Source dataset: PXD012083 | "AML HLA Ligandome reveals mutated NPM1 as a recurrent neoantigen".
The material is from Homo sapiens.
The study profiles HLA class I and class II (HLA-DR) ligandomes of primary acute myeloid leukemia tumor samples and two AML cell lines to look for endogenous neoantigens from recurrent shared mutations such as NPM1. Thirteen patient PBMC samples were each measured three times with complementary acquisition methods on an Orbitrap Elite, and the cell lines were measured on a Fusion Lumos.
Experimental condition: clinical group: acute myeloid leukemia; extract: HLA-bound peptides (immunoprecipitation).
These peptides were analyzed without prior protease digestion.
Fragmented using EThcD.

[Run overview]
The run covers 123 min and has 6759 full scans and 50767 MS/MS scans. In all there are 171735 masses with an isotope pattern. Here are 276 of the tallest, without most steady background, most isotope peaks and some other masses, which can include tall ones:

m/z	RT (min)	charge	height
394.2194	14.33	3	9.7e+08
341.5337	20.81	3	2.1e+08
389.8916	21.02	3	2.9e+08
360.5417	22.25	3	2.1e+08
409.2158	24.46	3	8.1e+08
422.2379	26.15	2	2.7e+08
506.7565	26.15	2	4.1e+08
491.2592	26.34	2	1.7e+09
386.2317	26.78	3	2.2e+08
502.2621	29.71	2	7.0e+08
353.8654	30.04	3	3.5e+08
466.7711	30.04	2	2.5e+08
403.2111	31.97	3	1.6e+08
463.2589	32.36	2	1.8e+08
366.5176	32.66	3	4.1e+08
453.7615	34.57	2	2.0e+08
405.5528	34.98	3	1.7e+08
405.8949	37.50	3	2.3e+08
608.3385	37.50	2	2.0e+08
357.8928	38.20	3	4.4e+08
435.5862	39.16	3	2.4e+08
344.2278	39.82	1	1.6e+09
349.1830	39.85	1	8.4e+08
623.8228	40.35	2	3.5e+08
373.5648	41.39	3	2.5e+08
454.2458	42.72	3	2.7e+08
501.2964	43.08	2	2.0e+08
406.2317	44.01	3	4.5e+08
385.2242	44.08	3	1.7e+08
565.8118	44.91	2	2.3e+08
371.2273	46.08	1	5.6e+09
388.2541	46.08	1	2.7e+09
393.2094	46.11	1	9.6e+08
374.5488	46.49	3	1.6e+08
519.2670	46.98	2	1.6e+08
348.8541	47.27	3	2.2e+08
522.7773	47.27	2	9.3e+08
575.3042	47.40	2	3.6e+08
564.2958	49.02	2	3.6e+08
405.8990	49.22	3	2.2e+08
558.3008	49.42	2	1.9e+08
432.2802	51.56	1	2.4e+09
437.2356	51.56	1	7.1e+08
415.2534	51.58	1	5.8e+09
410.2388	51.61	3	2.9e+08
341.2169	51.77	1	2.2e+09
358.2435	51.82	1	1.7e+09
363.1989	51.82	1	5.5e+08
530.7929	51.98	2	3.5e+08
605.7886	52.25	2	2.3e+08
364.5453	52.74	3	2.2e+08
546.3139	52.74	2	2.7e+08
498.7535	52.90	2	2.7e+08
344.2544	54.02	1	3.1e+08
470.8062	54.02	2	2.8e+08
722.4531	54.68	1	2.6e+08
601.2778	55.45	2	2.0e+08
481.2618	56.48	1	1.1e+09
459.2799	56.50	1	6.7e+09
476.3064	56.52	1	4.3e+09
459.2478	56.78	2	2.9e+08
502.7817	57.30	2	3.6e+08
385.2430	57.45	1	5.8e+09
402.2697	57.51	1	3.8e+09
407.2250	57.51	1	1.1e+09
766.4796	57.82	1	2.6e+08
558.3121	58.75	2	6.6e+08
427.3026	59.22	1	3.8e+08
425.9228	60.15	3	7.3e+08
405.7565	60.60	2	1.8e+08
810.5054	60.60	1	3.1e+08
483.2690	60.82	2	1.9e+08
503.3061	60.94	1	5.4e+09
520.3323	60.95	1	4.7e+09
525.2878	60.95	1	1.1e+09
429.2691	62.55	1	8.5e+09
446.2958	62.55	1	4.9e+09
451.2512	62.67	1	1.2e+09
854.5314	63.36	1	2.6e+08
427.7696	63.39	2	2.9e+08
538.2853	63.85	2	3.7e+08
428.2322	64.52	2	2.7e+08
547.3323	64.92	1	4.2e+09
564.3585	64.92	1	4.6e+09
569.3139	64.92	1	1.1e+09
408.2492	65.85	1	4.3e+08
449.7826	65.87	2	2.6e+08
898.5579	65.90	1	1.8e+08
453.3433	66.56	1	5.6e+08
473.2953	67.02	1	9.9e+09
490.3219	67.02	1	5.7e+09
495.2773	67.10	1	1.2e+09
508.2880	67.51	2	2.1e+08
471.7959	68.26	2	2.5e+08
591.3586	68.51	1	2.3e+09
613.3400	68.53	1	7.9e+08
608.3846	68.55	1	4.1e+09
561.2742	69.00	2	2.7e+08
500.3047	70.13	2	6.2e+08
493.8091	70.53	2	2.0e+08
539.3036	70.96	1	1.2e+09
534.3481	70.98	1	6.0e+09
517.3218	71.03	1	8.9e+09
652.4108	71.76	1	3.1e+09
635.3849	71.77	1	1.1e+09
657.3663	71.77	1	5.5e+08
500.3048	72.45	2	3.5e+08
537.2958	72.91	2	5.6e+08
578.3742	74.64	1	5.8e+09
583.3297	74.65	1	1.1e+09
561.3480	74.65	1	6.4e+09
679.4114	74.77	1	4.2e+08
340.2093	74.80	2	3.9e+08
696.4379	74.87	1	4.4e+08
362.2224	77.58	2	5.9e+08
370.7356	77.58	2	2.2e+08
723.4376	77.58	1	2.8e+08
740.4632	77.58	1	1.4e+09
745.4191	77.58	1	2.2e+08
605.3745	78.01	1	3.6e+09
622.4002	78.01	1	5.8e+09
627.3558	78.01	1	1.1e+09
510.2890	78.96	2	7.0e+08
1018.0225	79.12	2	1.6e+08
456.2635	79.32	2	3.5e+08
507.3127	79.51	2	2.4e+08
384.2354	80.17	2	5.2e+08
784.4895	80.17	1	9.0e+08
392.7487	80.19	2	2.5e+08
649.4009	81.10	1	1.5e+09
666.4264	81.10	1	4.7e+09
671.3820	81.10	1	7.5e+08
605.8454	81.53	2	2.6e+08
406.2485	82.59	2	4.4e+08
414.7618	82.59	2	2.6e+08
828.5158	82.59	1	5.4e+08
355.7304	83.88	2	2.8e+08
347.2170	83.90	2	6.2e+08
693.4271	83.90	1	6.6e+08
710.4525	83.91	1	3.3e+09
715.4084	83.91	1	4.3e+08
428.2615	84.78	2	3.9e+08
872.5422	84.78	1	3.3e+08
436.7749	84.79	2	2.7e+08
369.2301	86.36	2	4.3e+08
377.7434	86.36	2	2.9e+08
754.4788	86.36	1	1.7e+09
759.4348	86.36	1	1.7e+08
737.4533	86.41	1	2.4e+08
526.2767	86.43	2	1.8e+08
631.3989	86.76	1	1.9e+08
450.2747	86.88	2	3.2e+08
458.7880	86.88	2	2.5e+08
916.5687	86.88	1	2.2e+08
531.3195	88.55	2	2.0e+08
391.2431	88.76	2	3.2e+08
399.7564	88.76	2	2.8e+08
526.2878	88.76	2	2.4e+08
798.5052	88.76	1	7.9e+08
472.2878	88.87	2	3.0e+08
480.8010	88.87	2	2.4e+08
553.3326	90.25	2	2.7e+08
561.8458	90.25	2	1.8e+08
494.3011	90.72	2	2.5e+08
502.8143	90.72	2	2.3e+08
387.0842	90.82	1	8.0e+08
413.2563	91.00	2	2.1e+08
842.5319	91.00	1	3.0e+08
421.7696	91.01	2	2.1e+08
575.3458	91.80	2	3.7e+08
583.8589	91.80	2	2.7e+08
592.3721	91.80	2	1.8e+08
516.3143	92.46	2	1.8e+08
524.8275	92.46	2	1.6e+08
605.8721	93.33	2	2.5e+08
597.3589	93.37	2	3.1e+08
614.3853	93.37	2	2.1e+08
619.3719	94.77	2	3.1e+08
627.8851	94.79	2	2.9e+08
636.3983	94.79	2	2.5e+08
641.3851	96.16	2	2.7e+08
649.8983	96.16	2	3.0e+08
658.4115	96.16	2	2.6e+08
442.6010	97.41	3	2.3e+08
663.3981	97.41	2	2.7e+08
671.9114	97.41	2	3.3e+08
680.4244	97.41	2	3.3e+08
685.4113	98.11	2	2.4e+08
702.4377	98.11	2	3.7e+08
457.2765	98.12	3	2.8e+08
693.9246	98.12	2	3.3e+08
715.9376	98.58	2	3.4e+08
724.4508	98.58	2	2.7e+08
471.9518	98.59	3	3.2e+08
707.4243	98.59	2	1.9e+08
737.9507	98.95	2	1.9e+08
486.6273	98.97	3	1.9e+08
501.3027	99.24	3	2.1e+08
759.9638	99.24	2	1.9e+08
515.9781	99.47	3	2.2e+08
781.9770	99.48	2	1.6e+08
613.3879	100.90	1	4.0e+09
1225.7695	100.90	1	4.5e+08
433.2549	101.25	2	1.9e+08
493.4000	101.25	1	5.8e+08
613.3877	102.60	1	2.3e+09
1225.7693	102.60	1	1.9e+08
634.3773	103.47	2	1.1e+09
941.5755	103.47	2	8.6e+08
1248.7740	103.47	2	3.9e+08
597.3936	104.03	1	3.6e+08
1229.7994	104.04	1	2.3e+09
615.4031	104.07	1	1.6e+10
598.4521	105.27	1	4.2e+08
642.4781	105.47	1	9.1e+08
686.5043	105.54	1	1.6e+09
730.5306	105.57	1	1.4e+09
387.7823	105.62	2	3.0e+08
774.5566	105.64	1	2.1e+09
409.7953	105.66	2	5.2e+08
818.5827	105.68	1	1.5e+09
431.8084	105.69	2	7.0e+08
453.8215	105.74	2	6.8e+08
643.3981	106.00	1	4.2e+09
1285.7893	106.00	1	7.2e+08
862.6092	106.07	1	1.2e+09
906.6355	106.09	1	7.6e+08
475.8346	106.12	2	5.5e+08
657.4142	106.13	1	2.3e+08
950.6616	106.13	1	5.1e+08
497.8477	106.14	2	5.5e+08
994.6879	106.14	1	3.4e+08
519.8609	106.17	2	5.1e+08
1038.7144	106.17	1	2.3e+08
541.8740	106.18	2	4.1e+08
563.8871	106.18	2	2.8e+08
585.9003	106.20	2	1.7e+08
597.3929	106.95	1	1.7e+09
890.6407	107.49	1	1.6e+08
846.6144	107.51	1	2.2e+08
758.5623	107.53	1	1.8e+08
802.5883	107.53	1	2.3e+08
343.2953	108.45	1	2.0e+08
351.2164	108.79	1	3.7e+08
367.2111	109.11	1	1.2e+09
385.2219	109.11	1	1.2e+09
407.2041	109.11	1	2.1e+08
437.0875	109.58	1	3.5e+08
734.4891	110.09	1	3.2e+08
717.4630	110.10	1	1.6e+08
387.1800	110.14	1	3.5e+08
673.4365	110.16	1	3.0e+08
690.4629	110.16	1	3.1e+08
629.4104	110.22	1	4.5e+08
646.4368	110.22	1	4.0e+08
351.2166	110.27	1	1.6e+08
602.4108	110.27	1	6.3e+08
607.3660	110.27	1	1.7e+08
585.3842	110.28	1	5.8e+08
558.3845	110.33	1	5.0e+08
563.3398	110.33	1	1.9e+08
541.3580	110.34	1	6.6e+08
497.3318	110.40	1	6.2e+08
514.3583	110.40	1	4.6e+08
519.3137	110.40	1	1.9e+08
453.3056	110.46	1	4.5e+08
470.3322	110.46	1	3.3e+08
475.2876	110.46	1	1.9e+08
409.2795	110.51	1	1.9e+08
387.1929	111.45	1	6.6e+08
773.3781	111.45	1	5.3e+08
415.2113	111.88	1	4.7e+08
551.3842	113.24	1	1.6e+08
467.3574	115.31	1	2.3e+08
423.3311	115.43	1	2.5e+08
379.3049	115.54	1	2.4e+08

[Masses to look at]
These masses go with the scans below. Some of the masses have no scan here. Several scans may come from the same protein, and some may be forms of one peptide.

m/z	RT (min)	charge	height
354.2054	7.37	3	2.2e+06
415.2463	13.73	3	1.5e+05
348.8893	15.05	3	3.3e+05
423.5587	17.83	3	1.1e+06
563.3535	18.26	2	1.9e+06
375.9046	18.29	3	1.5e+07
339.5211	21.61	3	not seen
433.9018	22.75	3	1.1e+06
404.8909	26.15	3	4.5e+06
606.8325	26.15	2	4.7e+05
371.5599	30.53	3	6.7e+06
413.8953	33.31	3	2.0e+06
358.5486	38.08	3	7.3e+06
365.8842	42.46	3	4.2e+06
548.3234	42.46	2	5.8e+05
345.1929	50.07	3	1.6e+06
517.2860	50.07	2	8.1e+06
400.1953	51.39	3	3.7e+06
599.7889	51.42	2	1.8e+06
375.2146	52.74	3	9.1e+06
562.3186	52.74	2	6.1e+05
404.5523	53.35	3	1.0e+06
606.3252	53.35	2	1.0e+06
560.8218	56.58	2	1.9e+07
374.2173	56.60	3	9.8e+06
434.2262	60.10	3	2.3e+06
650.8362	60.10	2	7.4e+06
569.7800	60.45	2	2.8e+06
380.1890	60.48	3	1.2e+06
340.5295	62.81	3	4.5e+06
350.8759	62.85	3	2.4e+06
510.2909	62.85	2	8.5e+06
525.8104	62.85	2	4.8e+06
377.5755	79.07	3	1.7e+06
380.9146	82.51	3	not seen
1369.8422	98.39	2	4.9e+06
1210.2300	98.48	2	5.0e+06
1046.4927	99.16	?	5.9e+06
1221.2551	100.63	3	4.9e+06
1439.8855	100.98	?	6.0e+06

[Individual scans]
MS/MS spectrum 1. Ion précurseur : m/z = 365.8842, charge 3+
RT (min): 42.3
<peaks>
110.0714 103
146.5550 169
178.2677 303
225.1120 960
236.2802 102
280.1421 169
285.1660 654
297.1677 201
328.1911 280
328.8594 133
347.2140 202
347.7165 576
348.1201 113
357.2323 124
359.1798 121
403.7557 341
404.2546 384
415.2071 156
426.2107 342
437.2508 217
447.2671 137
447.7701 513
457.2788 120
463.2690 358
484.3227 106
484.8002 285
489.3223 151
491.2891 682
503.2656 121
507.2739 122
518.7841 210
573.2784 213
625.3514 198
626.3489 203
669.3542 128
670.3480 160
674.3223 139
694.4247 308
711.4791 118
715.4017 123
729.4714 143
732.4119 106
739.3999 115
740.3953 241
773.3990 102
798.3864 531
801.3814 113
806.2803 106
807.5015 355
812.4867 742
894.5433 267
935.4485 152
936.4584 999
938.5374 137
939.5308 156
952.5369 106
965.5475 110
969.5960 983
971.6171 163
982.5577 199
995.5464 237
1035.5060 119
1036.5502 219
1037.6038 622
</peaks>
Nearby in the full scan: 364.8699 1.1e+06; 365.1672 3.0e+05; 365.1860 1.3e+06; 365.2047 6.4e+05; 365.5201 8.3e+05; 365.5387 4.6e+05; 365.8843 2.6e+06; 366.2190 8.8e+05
Annotated peaks:
c2 285.1660
y6-NH3 2+ 328.1911
c5 2+ 347.7165
c6 2+ 404.2546
c7 2+ 447.7701
z8 2+ 484.8002
c8 2+ 491.2891
c5 694.4247
c6 807.5015
z7 812.4867
c7 894.5433
z8+H 969.5960
Rank 1: [Gln->pyro-Glu]-QRRPRLSSL (confident, 99%)

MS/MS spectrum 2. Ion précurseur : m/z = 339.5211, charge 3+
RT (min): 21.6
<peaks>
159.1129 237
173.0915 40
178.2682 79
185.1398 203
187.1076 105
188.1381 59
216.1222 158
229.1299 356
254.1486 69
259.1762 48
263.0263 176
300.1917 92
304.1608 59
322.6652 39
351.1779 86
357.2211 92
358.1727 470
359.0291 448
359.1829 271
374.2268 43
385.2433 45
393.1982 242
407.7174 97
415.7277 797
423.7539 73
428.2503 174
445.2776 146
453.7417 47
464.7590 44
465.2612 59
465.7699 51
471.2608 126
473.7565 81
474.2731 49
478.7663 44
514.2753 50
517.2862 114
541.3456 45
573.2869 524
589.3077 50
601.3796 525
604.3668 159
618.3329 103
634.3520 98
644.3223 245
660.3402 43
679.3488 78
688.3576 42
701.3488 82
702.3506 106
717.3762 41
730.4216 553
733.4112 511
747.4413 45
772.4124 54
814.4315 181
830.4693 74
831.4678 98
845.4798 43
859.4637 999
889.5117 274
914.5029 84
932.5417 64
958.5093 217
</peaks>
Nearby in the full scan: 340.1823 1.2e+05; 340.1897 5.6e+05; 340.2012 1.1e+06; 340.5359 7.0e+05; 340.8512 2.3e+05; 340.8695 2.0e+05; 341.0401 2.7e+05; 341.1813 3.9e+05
Annotated peaks:
a2 159.1129
b2 187.1076
b3 300.1917
y2 304.1608
z5 2+ 322.6652
z6 2+ 351.1779
y6 2+ 359.1829
z7 2+ 407.7174
y7 2+ 415.7277
b5 428.2503
c5 445.2776
y8 2+ 465.2612
z4 573.2869
y4 589.3077
c6 601.3796
z5 644.3223
y5 660.3402
z6 701.3488
z6+H 702.3506
c7 730.4216
z7 814.4315
c8 859.4637
z8+H 914.5029
Rank 1: SVIGAREER (confident, 99%)

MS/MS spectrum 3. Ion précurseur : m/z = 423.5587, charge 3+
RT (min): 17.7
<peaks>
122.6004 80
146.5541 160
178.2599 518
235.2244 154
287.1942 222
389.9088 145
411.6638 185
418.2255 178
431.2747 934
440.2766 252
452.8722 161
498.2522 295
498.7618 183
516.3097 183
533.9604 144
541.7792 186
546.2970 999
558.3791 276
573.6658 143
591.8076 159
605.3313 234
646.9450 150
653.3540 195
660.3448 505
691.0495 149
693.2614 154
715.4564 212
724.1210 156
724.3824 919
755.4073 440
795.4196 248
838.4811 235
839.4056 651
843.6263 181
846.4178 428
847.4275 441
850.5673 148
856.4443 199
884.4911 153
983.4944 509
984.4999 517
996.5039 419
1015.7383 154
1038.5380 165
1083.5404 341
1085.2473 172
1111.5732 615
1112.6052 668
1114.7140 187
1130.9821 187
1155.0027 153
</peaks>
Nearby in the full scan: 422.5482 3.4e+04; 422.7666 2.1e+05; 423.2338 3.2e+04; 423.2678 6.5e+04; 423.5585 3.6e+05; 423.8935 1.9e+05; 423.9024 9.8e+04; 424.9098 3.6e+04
Annotated peaks:
z2 287.1942
c4 431.2747
y3 440.2766
z7 2+ 498.2522
z8 2+ 541.7792
c5 546.2970
c6 660.3448
z5 724.3824
z6 839.4056
c7 846.4178
c7 13C 847.4275
c8 983.4944
c8 13C 984.4999
z8+H 1083.5404
c9 1111.5732
Rank 1: GISRDNWHKR (confident, 99%)

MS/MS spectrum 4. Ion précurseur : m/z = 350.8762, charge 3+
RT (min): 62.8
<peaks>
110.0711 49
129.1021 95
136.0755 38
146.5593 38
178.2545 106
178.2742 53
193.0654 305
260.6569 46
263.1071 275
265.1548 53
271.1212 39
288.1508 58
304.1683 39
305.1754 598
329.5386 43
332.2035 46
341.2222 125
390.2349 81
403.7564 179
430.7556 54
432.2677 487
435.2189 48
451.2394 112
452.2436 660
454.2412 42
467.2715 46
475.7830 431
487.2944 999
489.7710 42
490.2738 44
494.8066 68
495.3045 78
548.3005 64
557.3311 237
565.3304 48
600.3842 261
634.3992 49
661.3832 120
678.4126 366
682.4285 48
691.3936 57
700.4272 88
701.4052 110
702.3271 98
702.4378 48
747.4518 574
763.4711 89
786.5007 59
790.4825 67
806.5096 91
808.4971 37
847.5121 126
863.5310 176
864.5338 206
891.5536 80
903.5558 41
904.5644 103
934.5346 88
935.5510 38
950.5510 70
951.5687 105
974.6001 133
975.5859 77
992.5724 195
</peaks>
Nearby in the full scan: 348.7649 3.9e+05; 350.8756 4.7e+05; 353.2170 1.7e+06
Annotated peaks:
b2-NH3 271.1212
b2 288.1508
c2-H 304.1683
c2 305.1754
y4 390.2349
c6 2+ 403.7564
c7 2+ 432.2677
b3 435.2189
c3-H 451.2394
c3 452.2436
b8 2+ 467.2715
c8 2+ 475.7830
z5 487.2944
b4 548.3005
c4 565.3304
z6 600.3842
b5 661.3832
c5 678.4126
z7 747.4518
y7 763.4711
c6 806.5096
c7 863.5310
z8 903.5558
z8+H 904.5644
c8 950.5510
Rank 1: MRFLIKGSV (confident, 99%)

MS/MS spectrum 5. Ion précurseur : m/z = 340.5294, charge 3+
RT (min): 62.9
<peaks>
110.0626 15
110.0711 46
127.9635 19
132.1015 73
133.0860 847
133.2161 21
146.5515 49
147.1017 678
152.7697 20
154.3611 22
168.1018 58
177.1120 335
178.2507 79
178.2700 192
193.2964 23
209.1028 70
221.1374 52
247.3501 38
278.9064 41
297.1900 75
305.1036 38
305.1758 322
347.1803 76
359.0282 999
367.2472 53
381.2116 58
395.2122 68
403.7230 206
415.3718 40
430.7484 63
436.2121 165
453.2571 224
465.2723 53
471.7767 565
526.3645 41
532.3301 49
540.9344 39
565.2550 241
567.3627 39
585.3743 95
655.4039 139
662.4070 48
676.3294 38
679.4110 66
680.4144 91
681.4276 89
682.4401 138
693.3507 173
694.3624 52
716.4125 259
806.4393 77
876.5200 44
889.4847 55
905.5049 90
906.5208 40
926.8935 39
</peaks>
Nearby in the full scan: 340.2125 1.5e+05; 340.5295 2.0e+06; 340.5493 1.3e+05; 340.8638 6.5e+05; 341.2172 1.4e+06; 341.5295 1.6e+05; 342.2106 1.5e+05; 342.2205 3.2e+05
Annotated peaks:
y1 132.1015
c2 305.1758
c5 2+ 347.1803
b6 2+ 395.2122
c6 2+ 403.7230
c3 436.2121
c7 2+ 453.2571
c4 565.2550
z5 585.3743
b5 676.3294
c5 693.3507
z6 716.4125
c6 806.4393
c7 905.5049
Rank 1: MRMEKIVL (confident, 99%)

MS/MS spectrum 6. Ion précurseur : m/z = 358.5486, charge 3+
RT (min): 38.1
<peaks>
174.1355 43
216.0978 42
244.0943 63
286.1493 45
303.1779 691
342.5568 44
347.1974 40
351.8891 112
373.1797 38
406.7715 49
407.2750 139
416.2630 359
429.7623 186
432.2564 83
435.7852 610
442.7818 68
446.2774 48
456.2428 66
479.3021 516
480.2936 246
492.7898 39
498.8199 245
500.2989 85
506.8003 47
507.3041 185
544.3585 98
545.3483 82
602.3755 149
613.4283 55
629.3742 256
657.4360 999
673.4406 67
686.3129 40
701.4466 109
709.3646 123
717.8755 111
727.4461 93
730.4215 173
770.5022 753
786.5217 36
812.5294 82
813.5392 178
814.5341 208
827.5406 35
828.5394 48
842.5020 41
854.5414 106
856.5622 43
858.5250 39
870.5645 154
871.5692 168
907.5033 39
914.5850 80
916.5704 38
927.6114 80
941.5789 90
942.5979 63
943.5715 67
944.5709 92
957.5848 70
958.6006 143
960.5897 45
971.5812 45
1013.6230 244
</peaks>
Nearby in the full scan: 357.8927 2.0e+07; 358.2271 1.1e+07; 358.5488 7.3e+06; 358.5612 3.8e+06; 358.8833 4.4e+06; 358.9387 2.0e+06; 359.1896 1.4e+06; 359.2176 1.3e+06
Annotated peaks:
a2 216.0978
b2 244.0943
y7-H2O 2+ 406.7715
c7 2+ 429.7623
z4 446.2774
b4 456.2428
y8 2+ 480.2936
z5 602.3755
c5 629.3742
z6 701.4466
c6 730.4215
y7-H2O 812.5294
z7 814.5341
c7 858.5250
y8-H2O 941.5789
z8 943.5715
Rank 1: NELVRTKTL (confident, 99%)

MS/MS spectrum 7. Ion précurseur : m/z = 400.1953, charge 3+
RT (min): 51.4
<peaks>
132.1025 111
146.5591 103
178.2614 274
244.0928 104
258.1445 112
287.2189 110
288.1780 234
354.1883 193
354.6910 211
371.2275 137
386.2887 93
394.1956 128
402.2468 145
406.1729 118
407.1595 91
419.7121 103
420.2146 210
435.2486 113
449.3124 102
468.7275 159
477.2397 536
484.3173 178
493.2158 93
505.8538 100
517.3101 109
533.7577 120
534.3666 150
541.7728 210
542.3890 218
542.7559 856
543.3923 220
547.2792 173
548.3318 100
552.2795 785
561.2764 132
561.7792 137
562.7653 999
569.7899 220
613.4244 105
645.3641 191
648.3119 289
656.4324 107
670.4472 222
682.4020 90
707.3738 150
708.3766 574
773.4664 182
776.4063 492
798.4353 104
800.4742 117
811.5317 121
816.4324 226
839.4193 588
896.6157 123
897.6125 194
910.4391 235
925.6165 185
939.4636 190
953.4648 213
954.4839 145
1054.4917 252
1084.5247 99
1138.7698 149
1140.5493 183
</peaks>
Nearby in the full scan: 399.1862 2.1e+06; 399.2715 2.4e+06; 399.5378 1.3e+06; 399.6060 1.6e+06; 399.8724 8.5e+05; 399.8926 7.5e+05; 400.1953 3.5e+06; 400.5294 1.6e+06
Annotated peaks:
y1 132.1025
b2 244.0928
c5 2+ 354.6910
prec-H2O 3+ 394.1956
b3 407.1595
c6 2+ 420.2146
b7 2+ 468.7275
c7 2+ 477.2397
z4+H 493.2158
c8 2+ 542.7559
c4 552.2795
z5 648.3119
c5-H 707.3738
c5 708.3766
z6 776.4063
c6 839.4193
z7 939.4636
c7 953.4648
z8 1054.4917
Rank 1: QDYKRMNML (confident, 99%)

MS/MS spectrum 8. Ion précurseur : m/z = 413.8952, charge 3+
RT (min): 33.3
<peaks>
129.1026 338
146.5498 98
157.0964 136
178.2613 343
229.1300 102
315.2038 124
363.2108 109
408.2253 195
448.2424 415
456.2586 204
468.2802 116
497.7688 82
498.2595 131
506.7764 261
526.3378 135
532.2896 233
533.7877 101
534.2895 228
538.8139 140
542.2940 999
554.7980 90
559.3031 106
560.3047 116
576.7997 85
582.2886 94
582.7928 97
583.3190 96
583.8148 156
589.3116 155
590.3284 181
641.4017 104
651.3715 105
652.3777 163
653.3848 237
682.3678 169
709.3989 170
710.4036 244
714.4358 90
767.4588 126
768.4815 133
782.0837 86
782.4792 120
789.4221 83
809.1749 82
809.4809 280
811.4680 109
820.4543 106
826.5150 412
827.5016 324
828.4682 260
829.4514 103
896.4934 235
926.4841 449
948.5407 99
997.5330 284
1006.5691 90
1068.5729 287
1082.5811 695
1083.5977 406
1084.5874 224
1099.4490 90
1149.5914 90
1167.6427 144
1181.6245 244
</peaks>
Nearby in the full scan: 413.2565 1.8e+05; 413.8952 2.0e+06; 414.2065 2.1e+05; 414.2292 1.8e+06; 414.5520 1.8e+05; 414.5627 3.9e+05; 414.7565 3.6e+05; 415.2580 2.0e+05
Annotated peaks:
a2 129.1026
b2 157.0964
z2 315.2038
y6 2+ 363.2108
prec-NH3 3+ 408.2253
z7 2+ 448.2424
y7 2+ 456.2586
y3 468.2802
y8-H2O 2+ 497.7688
y8-NH3 2+ 498.2595
y8 2+ 506.7764
c5 532.2896
y9-NH3 2+ 533.7877
z9 2+ 534.2895
y9 2+ 542.2940
y10-NH3 2+ 583.3190
z10 2+ 583.8148
c6 589.3116
y5-NH3 651.3715
z5 652.3777
z5+H 653.3848
z6 709.3989
z6+H 710.4036
c8 789.4221
c9 926.4841
z8+H 997.5330
z9+H 1068.5729
c10 1082.5811
y9 1083.5977
z10+H 1167.6427
Rank 1: GVATWGTVHRR (confident, 99%)

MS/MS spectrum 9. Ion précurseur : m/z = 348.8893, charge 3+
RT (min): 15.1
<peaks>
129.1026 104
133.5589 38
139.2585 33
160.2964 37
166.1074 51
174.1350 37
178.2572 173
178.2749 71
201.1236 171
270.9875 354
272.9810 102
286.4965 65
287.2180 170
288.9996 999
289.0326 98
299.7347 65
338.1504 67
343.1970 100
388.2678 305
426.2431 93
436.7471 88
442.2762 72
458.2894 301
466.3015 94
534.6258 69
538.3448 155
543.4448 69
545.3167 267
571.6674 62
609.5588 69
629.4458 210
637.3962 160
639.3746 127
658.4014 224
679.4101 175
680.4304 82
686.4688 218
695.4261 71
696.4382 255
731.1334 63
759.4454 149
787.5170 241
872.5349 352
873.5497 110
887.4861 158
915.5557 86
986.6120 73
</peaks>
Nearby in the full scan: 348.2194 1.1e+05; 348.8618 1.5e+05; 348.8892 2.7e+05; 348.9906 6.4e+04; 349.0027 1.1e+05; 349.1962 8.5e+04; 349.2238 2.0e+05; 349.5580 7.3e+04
Annotated peaks:
y1-H2O 129.1026
c1 174.1350
c2 287.2180
c3 388.2678
c8 2+ 458.2894
z5 545.3167
c5 629.4458
z6 658.4014
c6 686.4688
z7 759.4454
c7 787.5170
z8 872.5349
Rank 1: RLTLKGTQK (confident, 99%)

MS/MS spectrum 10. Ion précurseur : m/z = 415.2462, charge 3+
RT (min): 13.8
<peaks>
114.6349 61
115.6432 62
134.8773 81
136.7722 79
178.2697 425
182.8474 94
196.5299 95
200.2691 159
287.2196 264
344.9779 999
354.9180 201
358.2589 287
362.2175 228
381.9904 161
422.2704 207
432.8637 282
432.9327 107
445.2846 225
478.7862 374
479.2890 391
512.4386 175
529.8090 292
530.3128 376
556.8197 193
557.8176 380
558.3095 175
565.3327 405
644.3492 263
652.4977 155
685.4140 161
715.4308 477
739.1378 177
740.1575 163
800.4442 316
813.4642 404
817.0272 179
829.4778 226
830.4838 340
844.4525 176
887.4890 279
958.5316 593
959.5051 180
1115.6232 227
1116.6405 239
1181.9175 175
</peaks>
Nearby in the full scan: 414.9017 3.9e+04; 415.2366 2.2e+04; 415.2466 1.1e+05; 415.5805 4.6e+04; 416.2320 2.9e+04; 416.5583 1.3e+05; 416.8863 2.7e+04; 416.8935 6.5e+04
Annotated peaks:
c2 287.2196
c3 358.2589
c7 2+ 422.2704
c4 445.2846
c8 2+ 479.2890
c9 2+ 529.8090
z5 530.3128
b10 2+ 556.8197
z10 2+ 557.8176
c10 2+ 565.3327
z6 644.3492
c6 715.4308
z7 800.4442
z8 887.4890
z9 958.5316
Rank 1: IRASRNKNTAL (confident, 99%)

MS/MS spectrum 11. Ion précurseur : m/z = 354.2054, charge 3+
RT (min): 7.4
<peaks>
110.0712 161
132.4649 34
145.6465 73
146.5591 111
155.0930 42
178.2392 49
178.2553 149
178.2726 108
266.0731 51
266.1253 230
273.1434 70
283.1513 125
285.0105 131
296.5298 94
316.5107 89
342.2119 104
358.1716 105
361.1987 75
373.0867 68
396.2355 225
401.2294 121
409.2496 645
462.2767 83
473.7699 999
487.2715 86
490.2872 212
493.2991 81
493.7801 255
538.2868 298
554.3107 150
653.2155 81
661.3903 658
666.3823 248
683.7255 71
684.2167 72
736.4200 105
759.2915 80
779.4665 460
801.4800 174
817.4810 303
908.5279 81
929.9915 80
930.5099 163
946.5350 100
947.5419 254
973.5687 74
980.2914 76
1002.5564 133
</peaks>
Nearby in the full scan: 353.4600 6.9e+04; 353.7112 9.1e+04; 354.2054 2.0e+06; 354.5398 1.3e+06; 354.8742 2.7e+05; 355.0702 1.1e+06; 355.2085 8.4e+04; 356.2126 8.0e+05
Annotated peaks:
immonium H 110.0712
c1 155.0930
b2 266.1253
c2 283.1513
b3-H2O 361.1987
c3 396.2355
z3 401.2294
c6 2+ 409.2496
y7 2+ 462.2767
c7 2+ 473.7699
z4 538.2868
y4 554.3107
c5 661.3903
z5 666.3823
z6 779.4665
z7+H 908.5279
c7 946.5350
Rank 1: HQLKHREL (confident, 99%)

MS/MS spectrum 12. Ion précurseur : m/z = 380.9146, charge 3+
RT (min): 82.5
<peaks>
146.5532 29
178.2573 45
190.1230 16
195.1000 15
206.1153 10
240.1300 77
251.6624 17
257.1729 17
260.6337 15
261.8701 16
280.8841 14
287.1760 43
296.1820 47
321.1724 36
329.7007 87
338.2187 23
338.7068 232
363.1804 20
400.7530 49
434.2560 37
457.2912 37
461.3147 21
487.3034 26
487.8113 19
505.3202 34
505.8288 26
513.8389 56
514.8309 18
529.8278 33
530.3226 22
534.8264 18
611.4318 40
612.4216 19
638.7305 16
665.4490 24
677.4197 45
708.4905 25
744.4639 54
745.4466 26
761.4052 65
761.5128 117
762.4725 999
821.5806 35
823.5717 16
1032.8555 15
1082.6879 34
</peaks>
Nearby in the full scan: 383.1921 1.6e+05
Annotated peaks:
c2 321.1724
c6 2+ 400.7530
c3 434.2560
c7 2+ 457.2912
b8 2+ 505.3202
c8 2+ 513.8389
b4 530.3226
y5 611.4318
z6 708.4905
z7 821.5806
Rank 1: M[Oxidation]RLLPRLLL (probable, 90%)

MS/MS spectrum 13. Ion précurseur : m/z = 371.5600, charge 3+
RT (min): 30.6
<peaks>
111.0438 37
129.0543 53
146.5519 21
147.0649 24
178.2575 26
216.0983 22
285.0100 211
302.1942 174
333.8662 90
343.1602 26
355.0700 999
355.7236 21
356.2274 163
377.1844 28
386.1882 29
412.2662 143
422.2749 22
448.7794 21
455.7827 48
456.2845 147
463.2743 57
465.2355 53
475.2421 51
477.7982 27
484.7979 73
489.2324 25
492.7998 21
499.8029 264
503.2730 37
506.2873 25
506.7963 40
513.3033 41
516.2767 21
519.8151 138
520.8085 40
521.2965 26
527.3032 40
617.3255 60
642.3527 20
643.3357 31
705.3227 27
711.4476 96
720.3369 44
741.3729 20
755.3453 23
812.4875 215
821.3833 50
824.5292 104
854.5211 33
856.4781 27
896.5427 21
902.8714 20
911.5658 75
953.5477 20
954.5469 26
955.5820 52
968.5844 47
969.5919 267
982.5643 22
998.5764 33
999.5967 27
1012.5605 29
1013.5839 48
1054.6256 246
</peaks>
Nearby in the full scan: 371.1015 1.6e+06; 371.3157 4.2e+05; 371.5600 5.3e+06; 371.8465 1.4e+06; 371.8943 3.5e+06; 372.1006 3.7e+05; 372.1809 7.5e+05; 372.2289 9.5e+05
Compared with scan 1, this peptide measures about 17.03 Da heavier. Recurring here: scan 1's z7 and z8 2+. Moved by the same mass, divided by the ion's charge: that scan's c2 to 302.1942, c5 to 711.4476, c5 2+ to 356.2274, c6 to 824.5292, c7 to 911.5658.
Annotated peaks:
c2 302.1942
c5 2+ 356.2274
c7 2+ 456.2845
z8 2+ 484.7979
y8 2+ 492.7998
c8 2+ 499.8029
b4-NH3 521.2965
c5 711.4476
z7 812.4875
c6 824.5292
c7 911.5658
z8 968.5844
z8+H 969.5919
Rank 1: QRRPRLSSL (confident, 99%)

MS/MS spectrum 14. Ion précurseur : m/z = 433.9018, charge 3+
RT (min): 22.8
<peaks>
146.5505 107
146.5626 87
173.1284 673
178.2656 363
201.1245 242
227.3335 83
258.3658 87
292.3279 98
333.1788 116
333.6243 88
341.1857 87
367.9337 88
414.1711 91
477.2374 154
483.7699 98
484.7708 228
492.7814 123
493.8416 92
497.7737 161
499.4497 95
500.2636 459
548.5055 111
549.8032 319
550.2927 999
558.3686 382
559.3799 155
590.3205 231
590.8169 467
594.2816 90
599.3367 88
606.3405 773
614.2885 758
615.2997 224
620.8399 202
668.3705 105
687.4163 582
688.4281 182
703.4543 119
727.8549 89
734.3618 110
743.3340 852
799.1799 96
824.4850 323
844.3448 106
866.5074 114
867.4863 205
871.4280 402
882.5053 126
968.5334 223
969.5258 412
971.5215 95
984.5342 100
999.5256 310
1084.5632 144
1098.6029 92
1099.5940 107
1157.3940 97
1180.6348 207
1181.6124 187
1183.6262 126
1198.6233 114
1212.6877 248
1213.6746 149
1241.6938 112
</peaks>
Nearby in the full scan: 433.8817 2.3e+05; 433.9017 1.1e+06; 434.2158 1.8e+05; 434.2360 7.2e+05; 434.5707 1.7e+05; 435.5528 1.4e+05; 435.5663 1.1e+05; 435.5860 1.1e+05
Annotated peaks:
a2 173.1284
b2 201.1245
c3 333.1788
c5 477.2374
y9-H2O 2+ 483.7699
z9 2+ 484.7708
y9 2+ 492.7814
c9 2+ 500.2636
c10 2+ 549.8032
y10 2+ 550.2927
z5 558.3686
z5+H 559.3799
c11 2+ 606.3405
c6 614.2885
z6 687.4163
z6+H 688.4281
c7 743.3340
z7 824.4850
c8 871.4280
z8+H 882.5053
z9 968.5334
y9 984.5342
c9 999.5256
z10+H 1084.5632
c10 1098.6029
y10 1099.5940
Rank 1: SLDSGHEKKVIS (confident, 99%)

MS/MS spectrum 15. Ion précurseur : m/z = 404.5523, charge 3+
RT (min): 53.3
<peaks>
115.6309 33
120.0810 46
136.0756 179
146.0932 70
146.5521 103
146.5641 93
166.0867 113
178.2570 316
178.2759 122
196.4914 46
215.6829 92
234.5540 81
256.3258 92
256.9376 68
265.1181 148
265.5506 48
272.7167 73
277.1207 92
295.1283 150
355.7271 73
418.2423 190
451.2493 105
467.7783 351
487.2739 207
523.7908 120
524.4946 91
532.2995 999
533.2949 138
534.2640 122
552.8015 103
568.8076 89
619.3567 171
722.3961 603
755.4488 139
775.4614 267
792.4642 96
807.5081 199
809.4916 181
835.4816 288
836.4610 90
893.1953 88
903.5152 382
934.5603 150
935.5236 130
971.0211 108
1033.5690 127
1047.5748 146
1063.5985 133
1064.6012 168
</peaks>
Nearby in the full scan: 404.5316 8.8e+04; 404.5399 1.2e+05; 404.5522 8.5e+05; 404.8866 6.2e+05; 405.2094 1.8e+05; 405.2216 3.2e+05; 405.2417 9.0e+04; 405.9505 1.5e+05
Annotated peaks:
immonium F 120.0810
immonium Y 136.0756
y1 166.0867
a2 265.1181
y2-H2O 277.1207
y2 295.1283
c6 2+ 418.2423
c7 2+ 467.7783
b8 2+ 523.7908
c8 2+ 532.2995
z5 619.3567
c5 722.3961
z6 775.4614
c6 835.4816
z7 903.5152
c7 934.5603
z8+H 1033.5690
c8 1063.5985
c8 13C 1064.6012
Rank 1: YEQRKIVEF (confident, 99%)

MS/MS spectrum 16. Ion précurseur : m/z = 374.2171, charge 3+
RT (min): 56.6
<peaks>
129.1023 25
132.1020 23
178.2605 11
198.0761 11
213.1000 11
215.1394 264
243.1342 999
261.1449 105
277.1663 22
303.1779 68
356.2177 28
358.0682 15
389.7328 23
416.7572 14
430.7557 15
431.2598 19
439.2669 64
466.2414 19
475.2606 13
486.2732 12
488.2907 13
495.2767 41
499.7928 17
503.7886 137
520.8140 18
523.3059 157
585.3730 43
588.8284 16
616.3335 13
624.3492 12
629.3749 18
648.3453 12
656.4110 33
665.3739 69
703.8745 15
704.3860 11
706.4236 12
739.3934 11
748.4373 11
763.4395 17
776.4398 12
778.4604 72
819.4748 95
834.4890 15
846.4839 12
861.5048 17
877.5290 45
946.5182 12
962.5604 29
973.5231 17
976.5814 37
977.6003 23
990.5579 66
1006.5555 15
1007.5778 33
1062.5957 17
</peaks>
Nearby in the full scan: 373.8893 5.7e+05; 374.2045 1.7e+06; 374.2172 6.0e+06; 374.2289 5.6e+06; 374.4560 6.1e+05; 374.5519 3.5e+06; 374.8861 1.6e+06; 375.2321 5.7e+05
Annotated peaks:
y1 132.1020
y2-H2O 243.1342
y2 261.1449
c2 303.1779
c6 2+ 389.7328
b7 2+ 430.7557
c7 2+ 439.2669
c3 466.2414
b8-H2O 2+ 486.2732
z8 2+ 488.2907
b8 2+ 495.2767
c8 2+ 503.7886
z5 585.3730
b5 648.3453
z6 656.4110
c5 665.3739
c6 778.4604
z7 819.4748
c7 877.5290
z8+H 976.5814
Rank 1: ERYAKIVEI (confident, 99%)

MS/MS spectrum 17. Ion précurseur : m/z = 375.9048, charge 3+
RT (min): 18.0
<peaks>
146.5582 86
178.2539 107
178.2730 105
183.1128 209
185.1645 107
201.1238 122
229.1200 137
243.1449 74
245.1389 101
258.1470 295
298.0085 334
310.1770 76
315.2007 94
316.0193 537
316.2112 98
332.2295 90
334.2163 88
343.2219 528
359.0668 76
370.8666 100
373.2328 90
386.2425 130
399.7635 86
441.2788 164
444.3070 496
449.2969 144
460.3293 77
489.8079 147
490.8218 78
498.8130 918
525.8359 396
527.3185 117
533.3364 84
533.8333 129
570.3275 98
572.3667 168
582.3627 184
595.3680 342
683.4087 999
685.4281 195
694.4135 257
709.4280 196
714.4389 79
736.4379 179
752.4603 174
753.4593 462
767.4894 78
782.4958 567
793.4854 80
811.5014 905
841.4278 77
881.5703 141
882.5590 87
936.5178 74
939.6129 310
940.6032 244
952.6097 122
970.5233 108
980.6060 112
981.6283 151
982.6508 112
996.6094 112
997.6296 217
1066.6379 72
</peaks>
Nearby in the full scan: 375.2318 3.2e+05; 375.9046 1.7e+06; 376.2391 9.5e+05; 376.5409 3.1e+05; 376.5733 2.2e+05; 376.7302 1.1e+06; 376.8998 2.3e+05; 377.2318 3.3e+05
Annotated peaks:
a2 201.1238
b2 229.1200
c2-H 245.1389
b3-H2O 310.1770
y3-NH3 315.2007
z3 316.2112
y3 332.2295
y6 2+ 343.2219
y7 2+ 399.7635
b4 441.2788
z4 444.3070
y8 2+ 449.2969
y4 460.3293
z9 2+ 490.8218
c9 2+ 498.8130
z5 572.3667
c6 683.4087
y6 685.4281
z7 782.4958
c7 811.5014
z8 881.5703
c8 939.6129
c9 996.6094
Rank 1: EVVIPQKKGK (confident, 99%)

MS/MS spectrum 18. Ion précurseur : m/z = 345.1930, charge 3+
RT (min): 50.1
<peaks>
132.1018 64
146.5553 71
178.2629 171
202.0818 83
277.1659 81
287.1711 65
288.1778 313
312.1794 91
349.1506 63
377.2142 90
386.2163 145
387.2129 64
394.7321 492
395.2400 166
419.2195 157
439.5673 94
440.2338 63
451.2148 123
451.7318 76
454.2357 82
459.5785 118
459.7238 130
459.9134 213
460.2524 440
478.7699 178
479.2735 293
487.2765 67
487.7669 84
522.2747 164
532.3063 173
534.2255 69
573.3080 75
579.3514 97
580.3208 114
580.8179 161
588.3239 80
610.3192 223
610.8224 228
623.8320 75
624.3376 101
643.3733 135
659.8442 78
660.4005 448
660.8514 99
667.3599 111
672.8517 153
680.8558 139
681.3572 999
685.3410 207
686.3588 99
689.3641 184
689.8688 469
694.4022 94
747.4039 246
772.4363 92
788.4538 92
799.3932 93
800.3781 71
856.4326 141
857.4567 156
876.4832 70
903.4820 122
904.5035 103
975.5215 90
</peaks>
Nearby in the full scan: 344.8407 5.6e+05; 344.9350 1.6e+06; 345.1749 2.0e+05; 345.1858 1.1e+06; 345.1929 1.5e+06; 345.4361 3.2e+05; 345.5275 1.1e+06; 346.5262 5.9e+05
Annotated peaks:
y1 132.1018
c2-H 287.1711
c2 288.1778
b6-H2O 2+ 377.2142
b6 2+ 386.2163
c6 2+ 394.7321
c3 419.2195
b7 2+ 451.7318
c7 2+ 460.2524
c4 532.3063
b5 643.3733
c5 660.4005
z6 747.4039
c6 788.4538
Rank 1: NRMLKQML (confident, 99%)

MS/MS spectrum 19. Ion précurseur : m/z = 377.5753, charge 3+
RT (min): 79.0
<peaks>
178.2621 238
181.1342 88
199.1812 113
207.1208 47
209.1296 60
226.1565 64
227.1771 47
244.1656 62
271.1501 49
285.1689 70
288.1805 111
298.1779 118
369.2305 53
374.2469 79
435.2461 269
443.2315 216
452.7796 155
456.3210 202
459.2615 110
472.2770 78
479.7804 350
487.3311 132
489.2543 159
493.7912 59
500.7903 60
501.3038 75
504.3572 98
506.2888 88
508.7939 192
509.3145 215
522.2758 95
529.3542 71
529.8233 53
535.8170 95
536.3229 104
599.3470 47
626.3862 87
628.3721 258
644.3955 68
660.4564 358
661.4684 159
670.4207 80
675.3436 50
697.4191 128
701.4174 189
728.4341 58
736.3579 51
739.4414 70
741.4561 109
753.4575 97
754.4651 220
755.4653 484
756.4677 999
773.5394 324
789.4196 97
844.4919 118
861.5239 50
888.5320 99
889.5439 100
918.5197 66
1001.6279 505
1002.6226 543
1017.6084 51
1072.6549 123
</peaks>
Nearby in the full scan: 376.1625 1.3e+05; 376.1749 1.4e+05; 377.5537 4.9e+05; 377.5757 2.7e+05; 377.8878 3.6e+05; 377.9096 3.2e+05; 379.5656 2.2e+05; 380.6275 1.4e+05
Annotated peaks:
a2 199.1812
y2-H2O 226.1565
b2 227.1771
y2 244.1656
b3 374.2469
y7 2+ 452.7796
z4 472.2770
b4 487.3311
z8 2+ 501.3038
c4 504.3572
y8 2+ 509.3145
z5 628.3721
y5 644.3955
c5 660.4564
z6 741.4561
c6 773.5394
z7 888.5320
c8 1001.6279
z8+H 1002.6226
y8 1017.6084
Rank 1: ILFIRIMPK (confident, 99%)

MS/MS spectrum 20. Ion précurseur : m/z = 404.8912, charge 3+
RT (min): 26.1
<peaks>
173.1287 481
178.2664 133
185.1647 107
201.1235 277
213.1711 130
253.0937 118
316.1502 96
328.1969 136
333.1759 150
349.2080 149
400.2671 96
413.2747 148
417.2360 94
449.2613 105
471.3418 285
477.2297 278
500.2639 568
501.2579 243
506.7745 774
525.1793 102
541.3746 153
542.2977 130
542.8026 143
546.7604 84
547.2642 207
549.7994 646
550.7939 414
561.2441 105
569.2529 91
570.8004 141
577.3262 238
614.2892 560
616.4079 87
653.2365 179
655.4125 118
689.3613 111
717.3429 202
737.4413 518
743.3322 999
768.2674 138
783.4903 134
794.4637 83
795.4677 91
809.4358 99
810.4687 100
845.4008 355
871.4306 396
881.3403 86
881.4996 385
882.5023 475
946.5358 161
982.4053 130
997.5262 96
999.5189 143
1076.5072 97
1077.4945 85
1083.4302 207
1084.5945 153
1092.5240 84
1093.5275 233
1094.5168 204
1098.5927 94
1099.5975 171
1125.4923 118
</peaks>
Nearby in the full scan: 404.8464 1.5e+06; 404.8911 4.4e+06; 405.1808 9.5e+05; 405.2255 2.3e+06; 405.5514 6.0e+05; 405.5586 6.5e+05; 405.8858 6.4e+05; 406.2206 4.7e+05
Relative to scan 14, the neutral mass is about 87.03 Da lighter. Recurring here: scan 14's c5, c6, c7, c8, c9, c9 2+, c10 and c10 2+. Shifted by that mass, divided by the ion's charge: that scan's y9 2+ to 449.2613 (y8 2+ here), y10 2+ to 506.7745 (y9 2+ here), z5 to 471.3418 (z4 here), z7 to 737.4413 (z6 here), z9 to 881.4996 (z8 here).
Annotated peaks:
a2 173.1287
b2 201.1235
b3 316.1502
c3 333.1759
y8 2+ 449.2613
z4 471.3418
c5 477.2297
c9 2+ 500.2639
y9 2+ 506.7745
c10 2+ 549.7994
c6 614.2892
y5 616.4079
z6 737.4413
c7 743.3322
z7 794.4637
z7+H 795.4677
c8 871.4306
z8 881.4996
z8+H 882.5023
z9+H 997.5262
c9 999.5189
c10 1098.5927
Rank 1: SLDSGHEKKVI (confident, 99%)

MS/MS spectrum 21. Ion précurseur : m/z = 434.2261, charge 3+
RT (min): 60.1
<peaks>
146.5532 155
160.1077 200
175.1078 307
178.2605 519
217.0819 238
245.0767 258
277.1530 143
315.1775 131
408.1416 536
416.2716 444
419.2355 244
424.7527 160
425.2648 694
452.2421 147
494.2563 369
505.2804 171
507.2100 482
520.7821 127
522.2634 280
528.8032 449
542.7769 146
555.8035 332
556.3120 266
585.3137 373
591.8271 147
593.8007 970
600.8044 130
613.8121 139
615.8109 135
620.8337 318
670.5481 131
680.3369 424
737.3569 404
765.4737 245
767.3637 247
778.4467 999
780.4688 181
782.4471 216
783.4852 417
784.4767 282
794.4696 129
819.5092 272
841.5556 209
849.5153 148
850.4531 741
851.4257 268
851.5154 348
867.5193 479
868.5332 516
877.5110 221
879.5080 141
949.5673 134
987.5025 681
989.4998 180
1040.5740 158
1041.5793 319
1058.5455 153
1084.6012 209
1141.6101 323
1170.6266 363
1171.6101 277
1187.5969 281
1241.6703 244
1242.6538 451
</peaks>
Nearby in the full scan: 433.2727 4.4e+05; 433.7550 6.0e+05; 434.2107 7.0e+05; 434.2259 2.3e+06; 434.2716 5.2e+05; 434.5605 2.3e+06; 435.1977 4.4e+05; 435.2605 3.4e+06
Annotated peaks:
a2 217.0819
b2 245.0767
z3 315.1775
b3 408.1416
z4 452.2421
c8 2+ 494.2563
b4 507.2100
z9 2+ 520.7821
y9 2+ 528.8032
z10 2+ 585.3137
c10 2+ 593.8007
c5 680.3369
c6 737.3569
z7 778.4467
y7 794.4696
c7 850.4531
z8 877.5110
c8 987.5025
z9 1040.5740
z9+H 1041.5793
c9 1058.5455
z10+H 1170.6266
Rank 1: DEYVRGLHAQL (confident, 99%)

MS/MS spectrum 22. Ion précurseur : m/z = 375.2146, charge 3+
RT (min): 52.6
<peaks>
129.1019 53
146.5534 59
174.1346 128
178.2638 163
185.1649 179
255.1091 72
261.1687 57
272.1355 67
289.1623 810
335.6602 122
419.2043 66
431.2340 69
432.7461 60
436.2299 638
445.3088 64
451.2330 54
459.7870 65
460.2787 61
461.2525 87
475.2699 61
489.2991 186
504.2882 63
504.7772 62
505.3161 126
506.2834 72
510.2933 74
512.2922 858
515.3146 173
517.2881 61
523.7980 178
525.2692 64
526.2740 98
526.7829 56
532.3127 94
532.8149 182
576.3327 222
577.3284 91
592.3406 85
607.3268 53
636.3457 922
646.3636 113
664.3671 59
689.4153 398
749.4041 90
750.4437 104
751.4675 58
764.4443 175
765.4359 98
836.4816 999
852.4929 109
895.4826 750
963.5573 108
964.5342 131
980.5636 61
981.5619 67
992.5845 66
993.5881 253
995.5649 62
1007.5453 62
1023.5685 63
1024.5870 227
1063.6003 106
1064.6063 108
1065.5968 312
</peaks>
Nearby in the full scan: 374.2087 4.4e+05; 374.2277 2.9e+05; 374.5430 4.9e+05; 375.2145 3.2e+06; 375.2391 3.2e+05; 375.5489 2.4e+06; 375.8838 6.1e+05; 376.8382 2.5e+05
Annotated peaks:
b2-NH3 255.1091
b2 272.1355
c2 289.1623
b3 419.2043
c3 436.2299
internal-SKMK 475.2699
z4 489.2991
y4 505.3161
c8 2+ 512.2922
z5 576.3327
c5 636.3457
z6 689.4153
c6 764.4443
z7 836.4816
y7 852.4929
c7 895.4826
z8 992.5845
z8+H 993.5881
c8 1023.5685
Rank 1: DRFLSKMKV (confident, 99%)

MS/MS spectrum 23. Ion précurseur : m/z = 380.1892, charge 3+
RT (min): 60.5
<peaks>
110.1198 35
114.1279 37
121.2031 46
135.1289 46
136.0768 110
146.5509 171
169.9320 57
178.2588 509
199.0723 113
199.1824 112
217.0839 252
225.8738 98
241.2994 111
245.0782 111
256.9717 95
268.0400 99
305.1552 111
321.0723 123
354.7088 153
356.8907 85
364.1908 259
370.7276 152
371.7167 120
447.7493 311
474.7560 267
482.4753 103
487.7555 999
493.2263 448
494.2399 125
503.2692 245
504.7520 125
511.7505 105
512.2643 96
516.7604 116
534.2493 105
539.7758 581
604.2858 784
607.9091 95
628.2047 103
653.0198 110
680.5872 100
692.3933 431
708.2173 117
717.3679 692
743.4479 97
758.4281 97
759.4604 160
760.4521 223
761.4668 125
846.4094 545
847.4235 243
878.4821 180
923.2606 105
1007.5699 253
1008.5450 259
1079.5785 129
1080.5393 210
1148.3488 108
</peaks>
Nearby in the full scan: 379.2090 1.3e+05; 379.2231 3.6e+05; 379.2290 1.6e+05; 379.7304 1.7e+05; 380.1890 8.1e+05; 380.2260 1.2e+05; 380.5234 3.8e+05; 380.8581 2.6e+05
Annotated peaks:
immonium Y 136.0768
a2 217.0839
b2 245.0782
y5 2+ 354.7088
y6 2+ 447.7493
c7 2+ 487.7555
y7-H2O 2+ 503.2692
y7 2+ 512.2643
c4 604.2858
z5 692.3933
c5 717.3679
c6 846.4094
z6 878.4821
Rank 1: DEWRLEKY (confident, 99%)

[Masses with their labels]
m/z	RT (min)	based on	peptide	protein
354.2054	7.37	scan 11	HQLKHREL	MTA2 (or a close relative)
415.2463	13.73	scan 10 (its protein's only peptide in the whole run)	IRASRNKNTAL	MEX3B (rests on one peptide)
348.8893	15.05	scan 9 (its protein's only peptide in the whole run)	RLTLKGTQK	GOSR2 (rests on one peptide)
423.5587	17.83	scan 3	GISRDNWHKR	RPS8
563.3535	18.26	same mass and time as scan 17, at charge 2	EVVIPQKKGK	NCL
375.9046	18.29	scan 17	EVVIPQKKGK	NCL
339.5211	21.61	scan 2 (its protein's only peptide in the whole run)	SVIGAREER	GAK (rests on one peptide)
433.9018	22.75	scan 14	SLDSGHEKKVIS	FCGR1A (or a close relative)
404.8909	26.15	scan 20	SLDSGHEKKVI	FCGR1A (or a close relative)
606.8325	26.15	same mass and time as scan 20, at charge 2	SLDSGHEKKVI	FCGR1A (or a close relative)
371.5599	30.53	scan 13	QRRPRLSSL	KANK2
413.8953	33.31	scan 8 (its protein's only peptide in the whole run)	GVATWGTVHRR	TRPM2 (rests on one peptide)
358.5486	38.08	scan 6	NELVRTKTL	RPS8
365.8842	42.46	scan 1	[Gln->pyro-Glu]-QRRPRLSSL	KANK2
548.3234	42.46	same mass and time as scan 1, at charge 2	[Gln->pyro-Glu]-QRRPRLSSL	KANK2
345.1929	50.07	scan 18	NRMLKQML	PSMB7
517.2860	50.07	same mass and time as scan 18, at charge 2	NRMLKQML	PSMB7
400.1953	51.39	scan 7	QDYKRMNML	BLM
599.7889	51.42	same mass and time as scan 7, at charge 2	QDYKRMNML	BLM
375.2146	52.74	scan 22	DRFLSKMKV	CCNG1
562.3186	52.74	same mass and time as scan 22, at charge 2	DRFLSKMKV	CCNG1
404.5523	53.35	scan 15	YEQRKIVEF	ATP1A1
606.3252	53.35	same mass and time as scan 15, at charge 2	YEQRKIVEF	ATP1A1
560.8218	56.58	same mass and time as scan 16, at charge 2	ERYAKIVEI	ATP1A1
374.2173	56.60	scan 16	ERYAKIVEI	ATP1A1
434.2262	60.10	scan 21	DEYVRGLHAQL	TNIP2
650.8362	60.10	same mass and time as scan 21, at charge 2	DEYVRGLHAQL	TNIP2
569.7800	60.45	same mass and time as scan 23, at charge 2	DEWRLEKY	USE1
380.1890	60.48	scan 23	DEWRLEKY	USE1
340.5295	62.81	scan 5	MRMEKIVL	CCNG1
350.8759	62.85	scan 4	MRFLIKGSV	MICOS13
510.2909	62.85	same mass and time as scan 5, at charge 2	MRMEKIVL	CCNG1
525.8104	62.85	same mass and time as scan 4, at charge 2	MRFLIKGSV	MICOS13
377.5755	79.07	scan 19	ILFIRIMPK	USE1
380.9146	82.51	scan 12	M[Oxidation]RLLPRLLL	SSR1
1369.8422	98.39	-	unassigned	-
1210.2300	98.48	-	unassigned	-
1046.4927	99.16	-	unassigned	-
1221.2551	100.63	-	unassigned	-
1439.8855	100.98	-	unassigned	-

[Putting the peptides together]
- Scans 3 and 6: 2 peptides of Small ribosomal subunit protein eS8 (RPS8, P62241). These scans cover residues 2-11 and 88-96 of its 208 residues.
- Scans 5 and 22: 2 peptides of Cyclin-G1 (CCNG1, P51959). These scans cover residues 81-89 and 135-142 of its 295 residues.
- Scans 14 and 20: 2 peptides of High affinity immunoglobulin gamma Fc receptor I (FCGR1A, P12314). These scans cover residues 328-339 of its 374 residues. Each could also come from a close relative.
- Scans 15 and 16: 2 peptides of Sodium/potassium-transporting ATPase subunit alpha-1 (ATP1A1, P05023). These scans cover residues 472-480 and 908-916 of its 1023 residues.
- Scans 19 and 23: 2 peptides of Vesicle transport protein USE1 (USE1, Q9NZ43). These scans cover residues 28-35 and 249-257 of its 259 residues.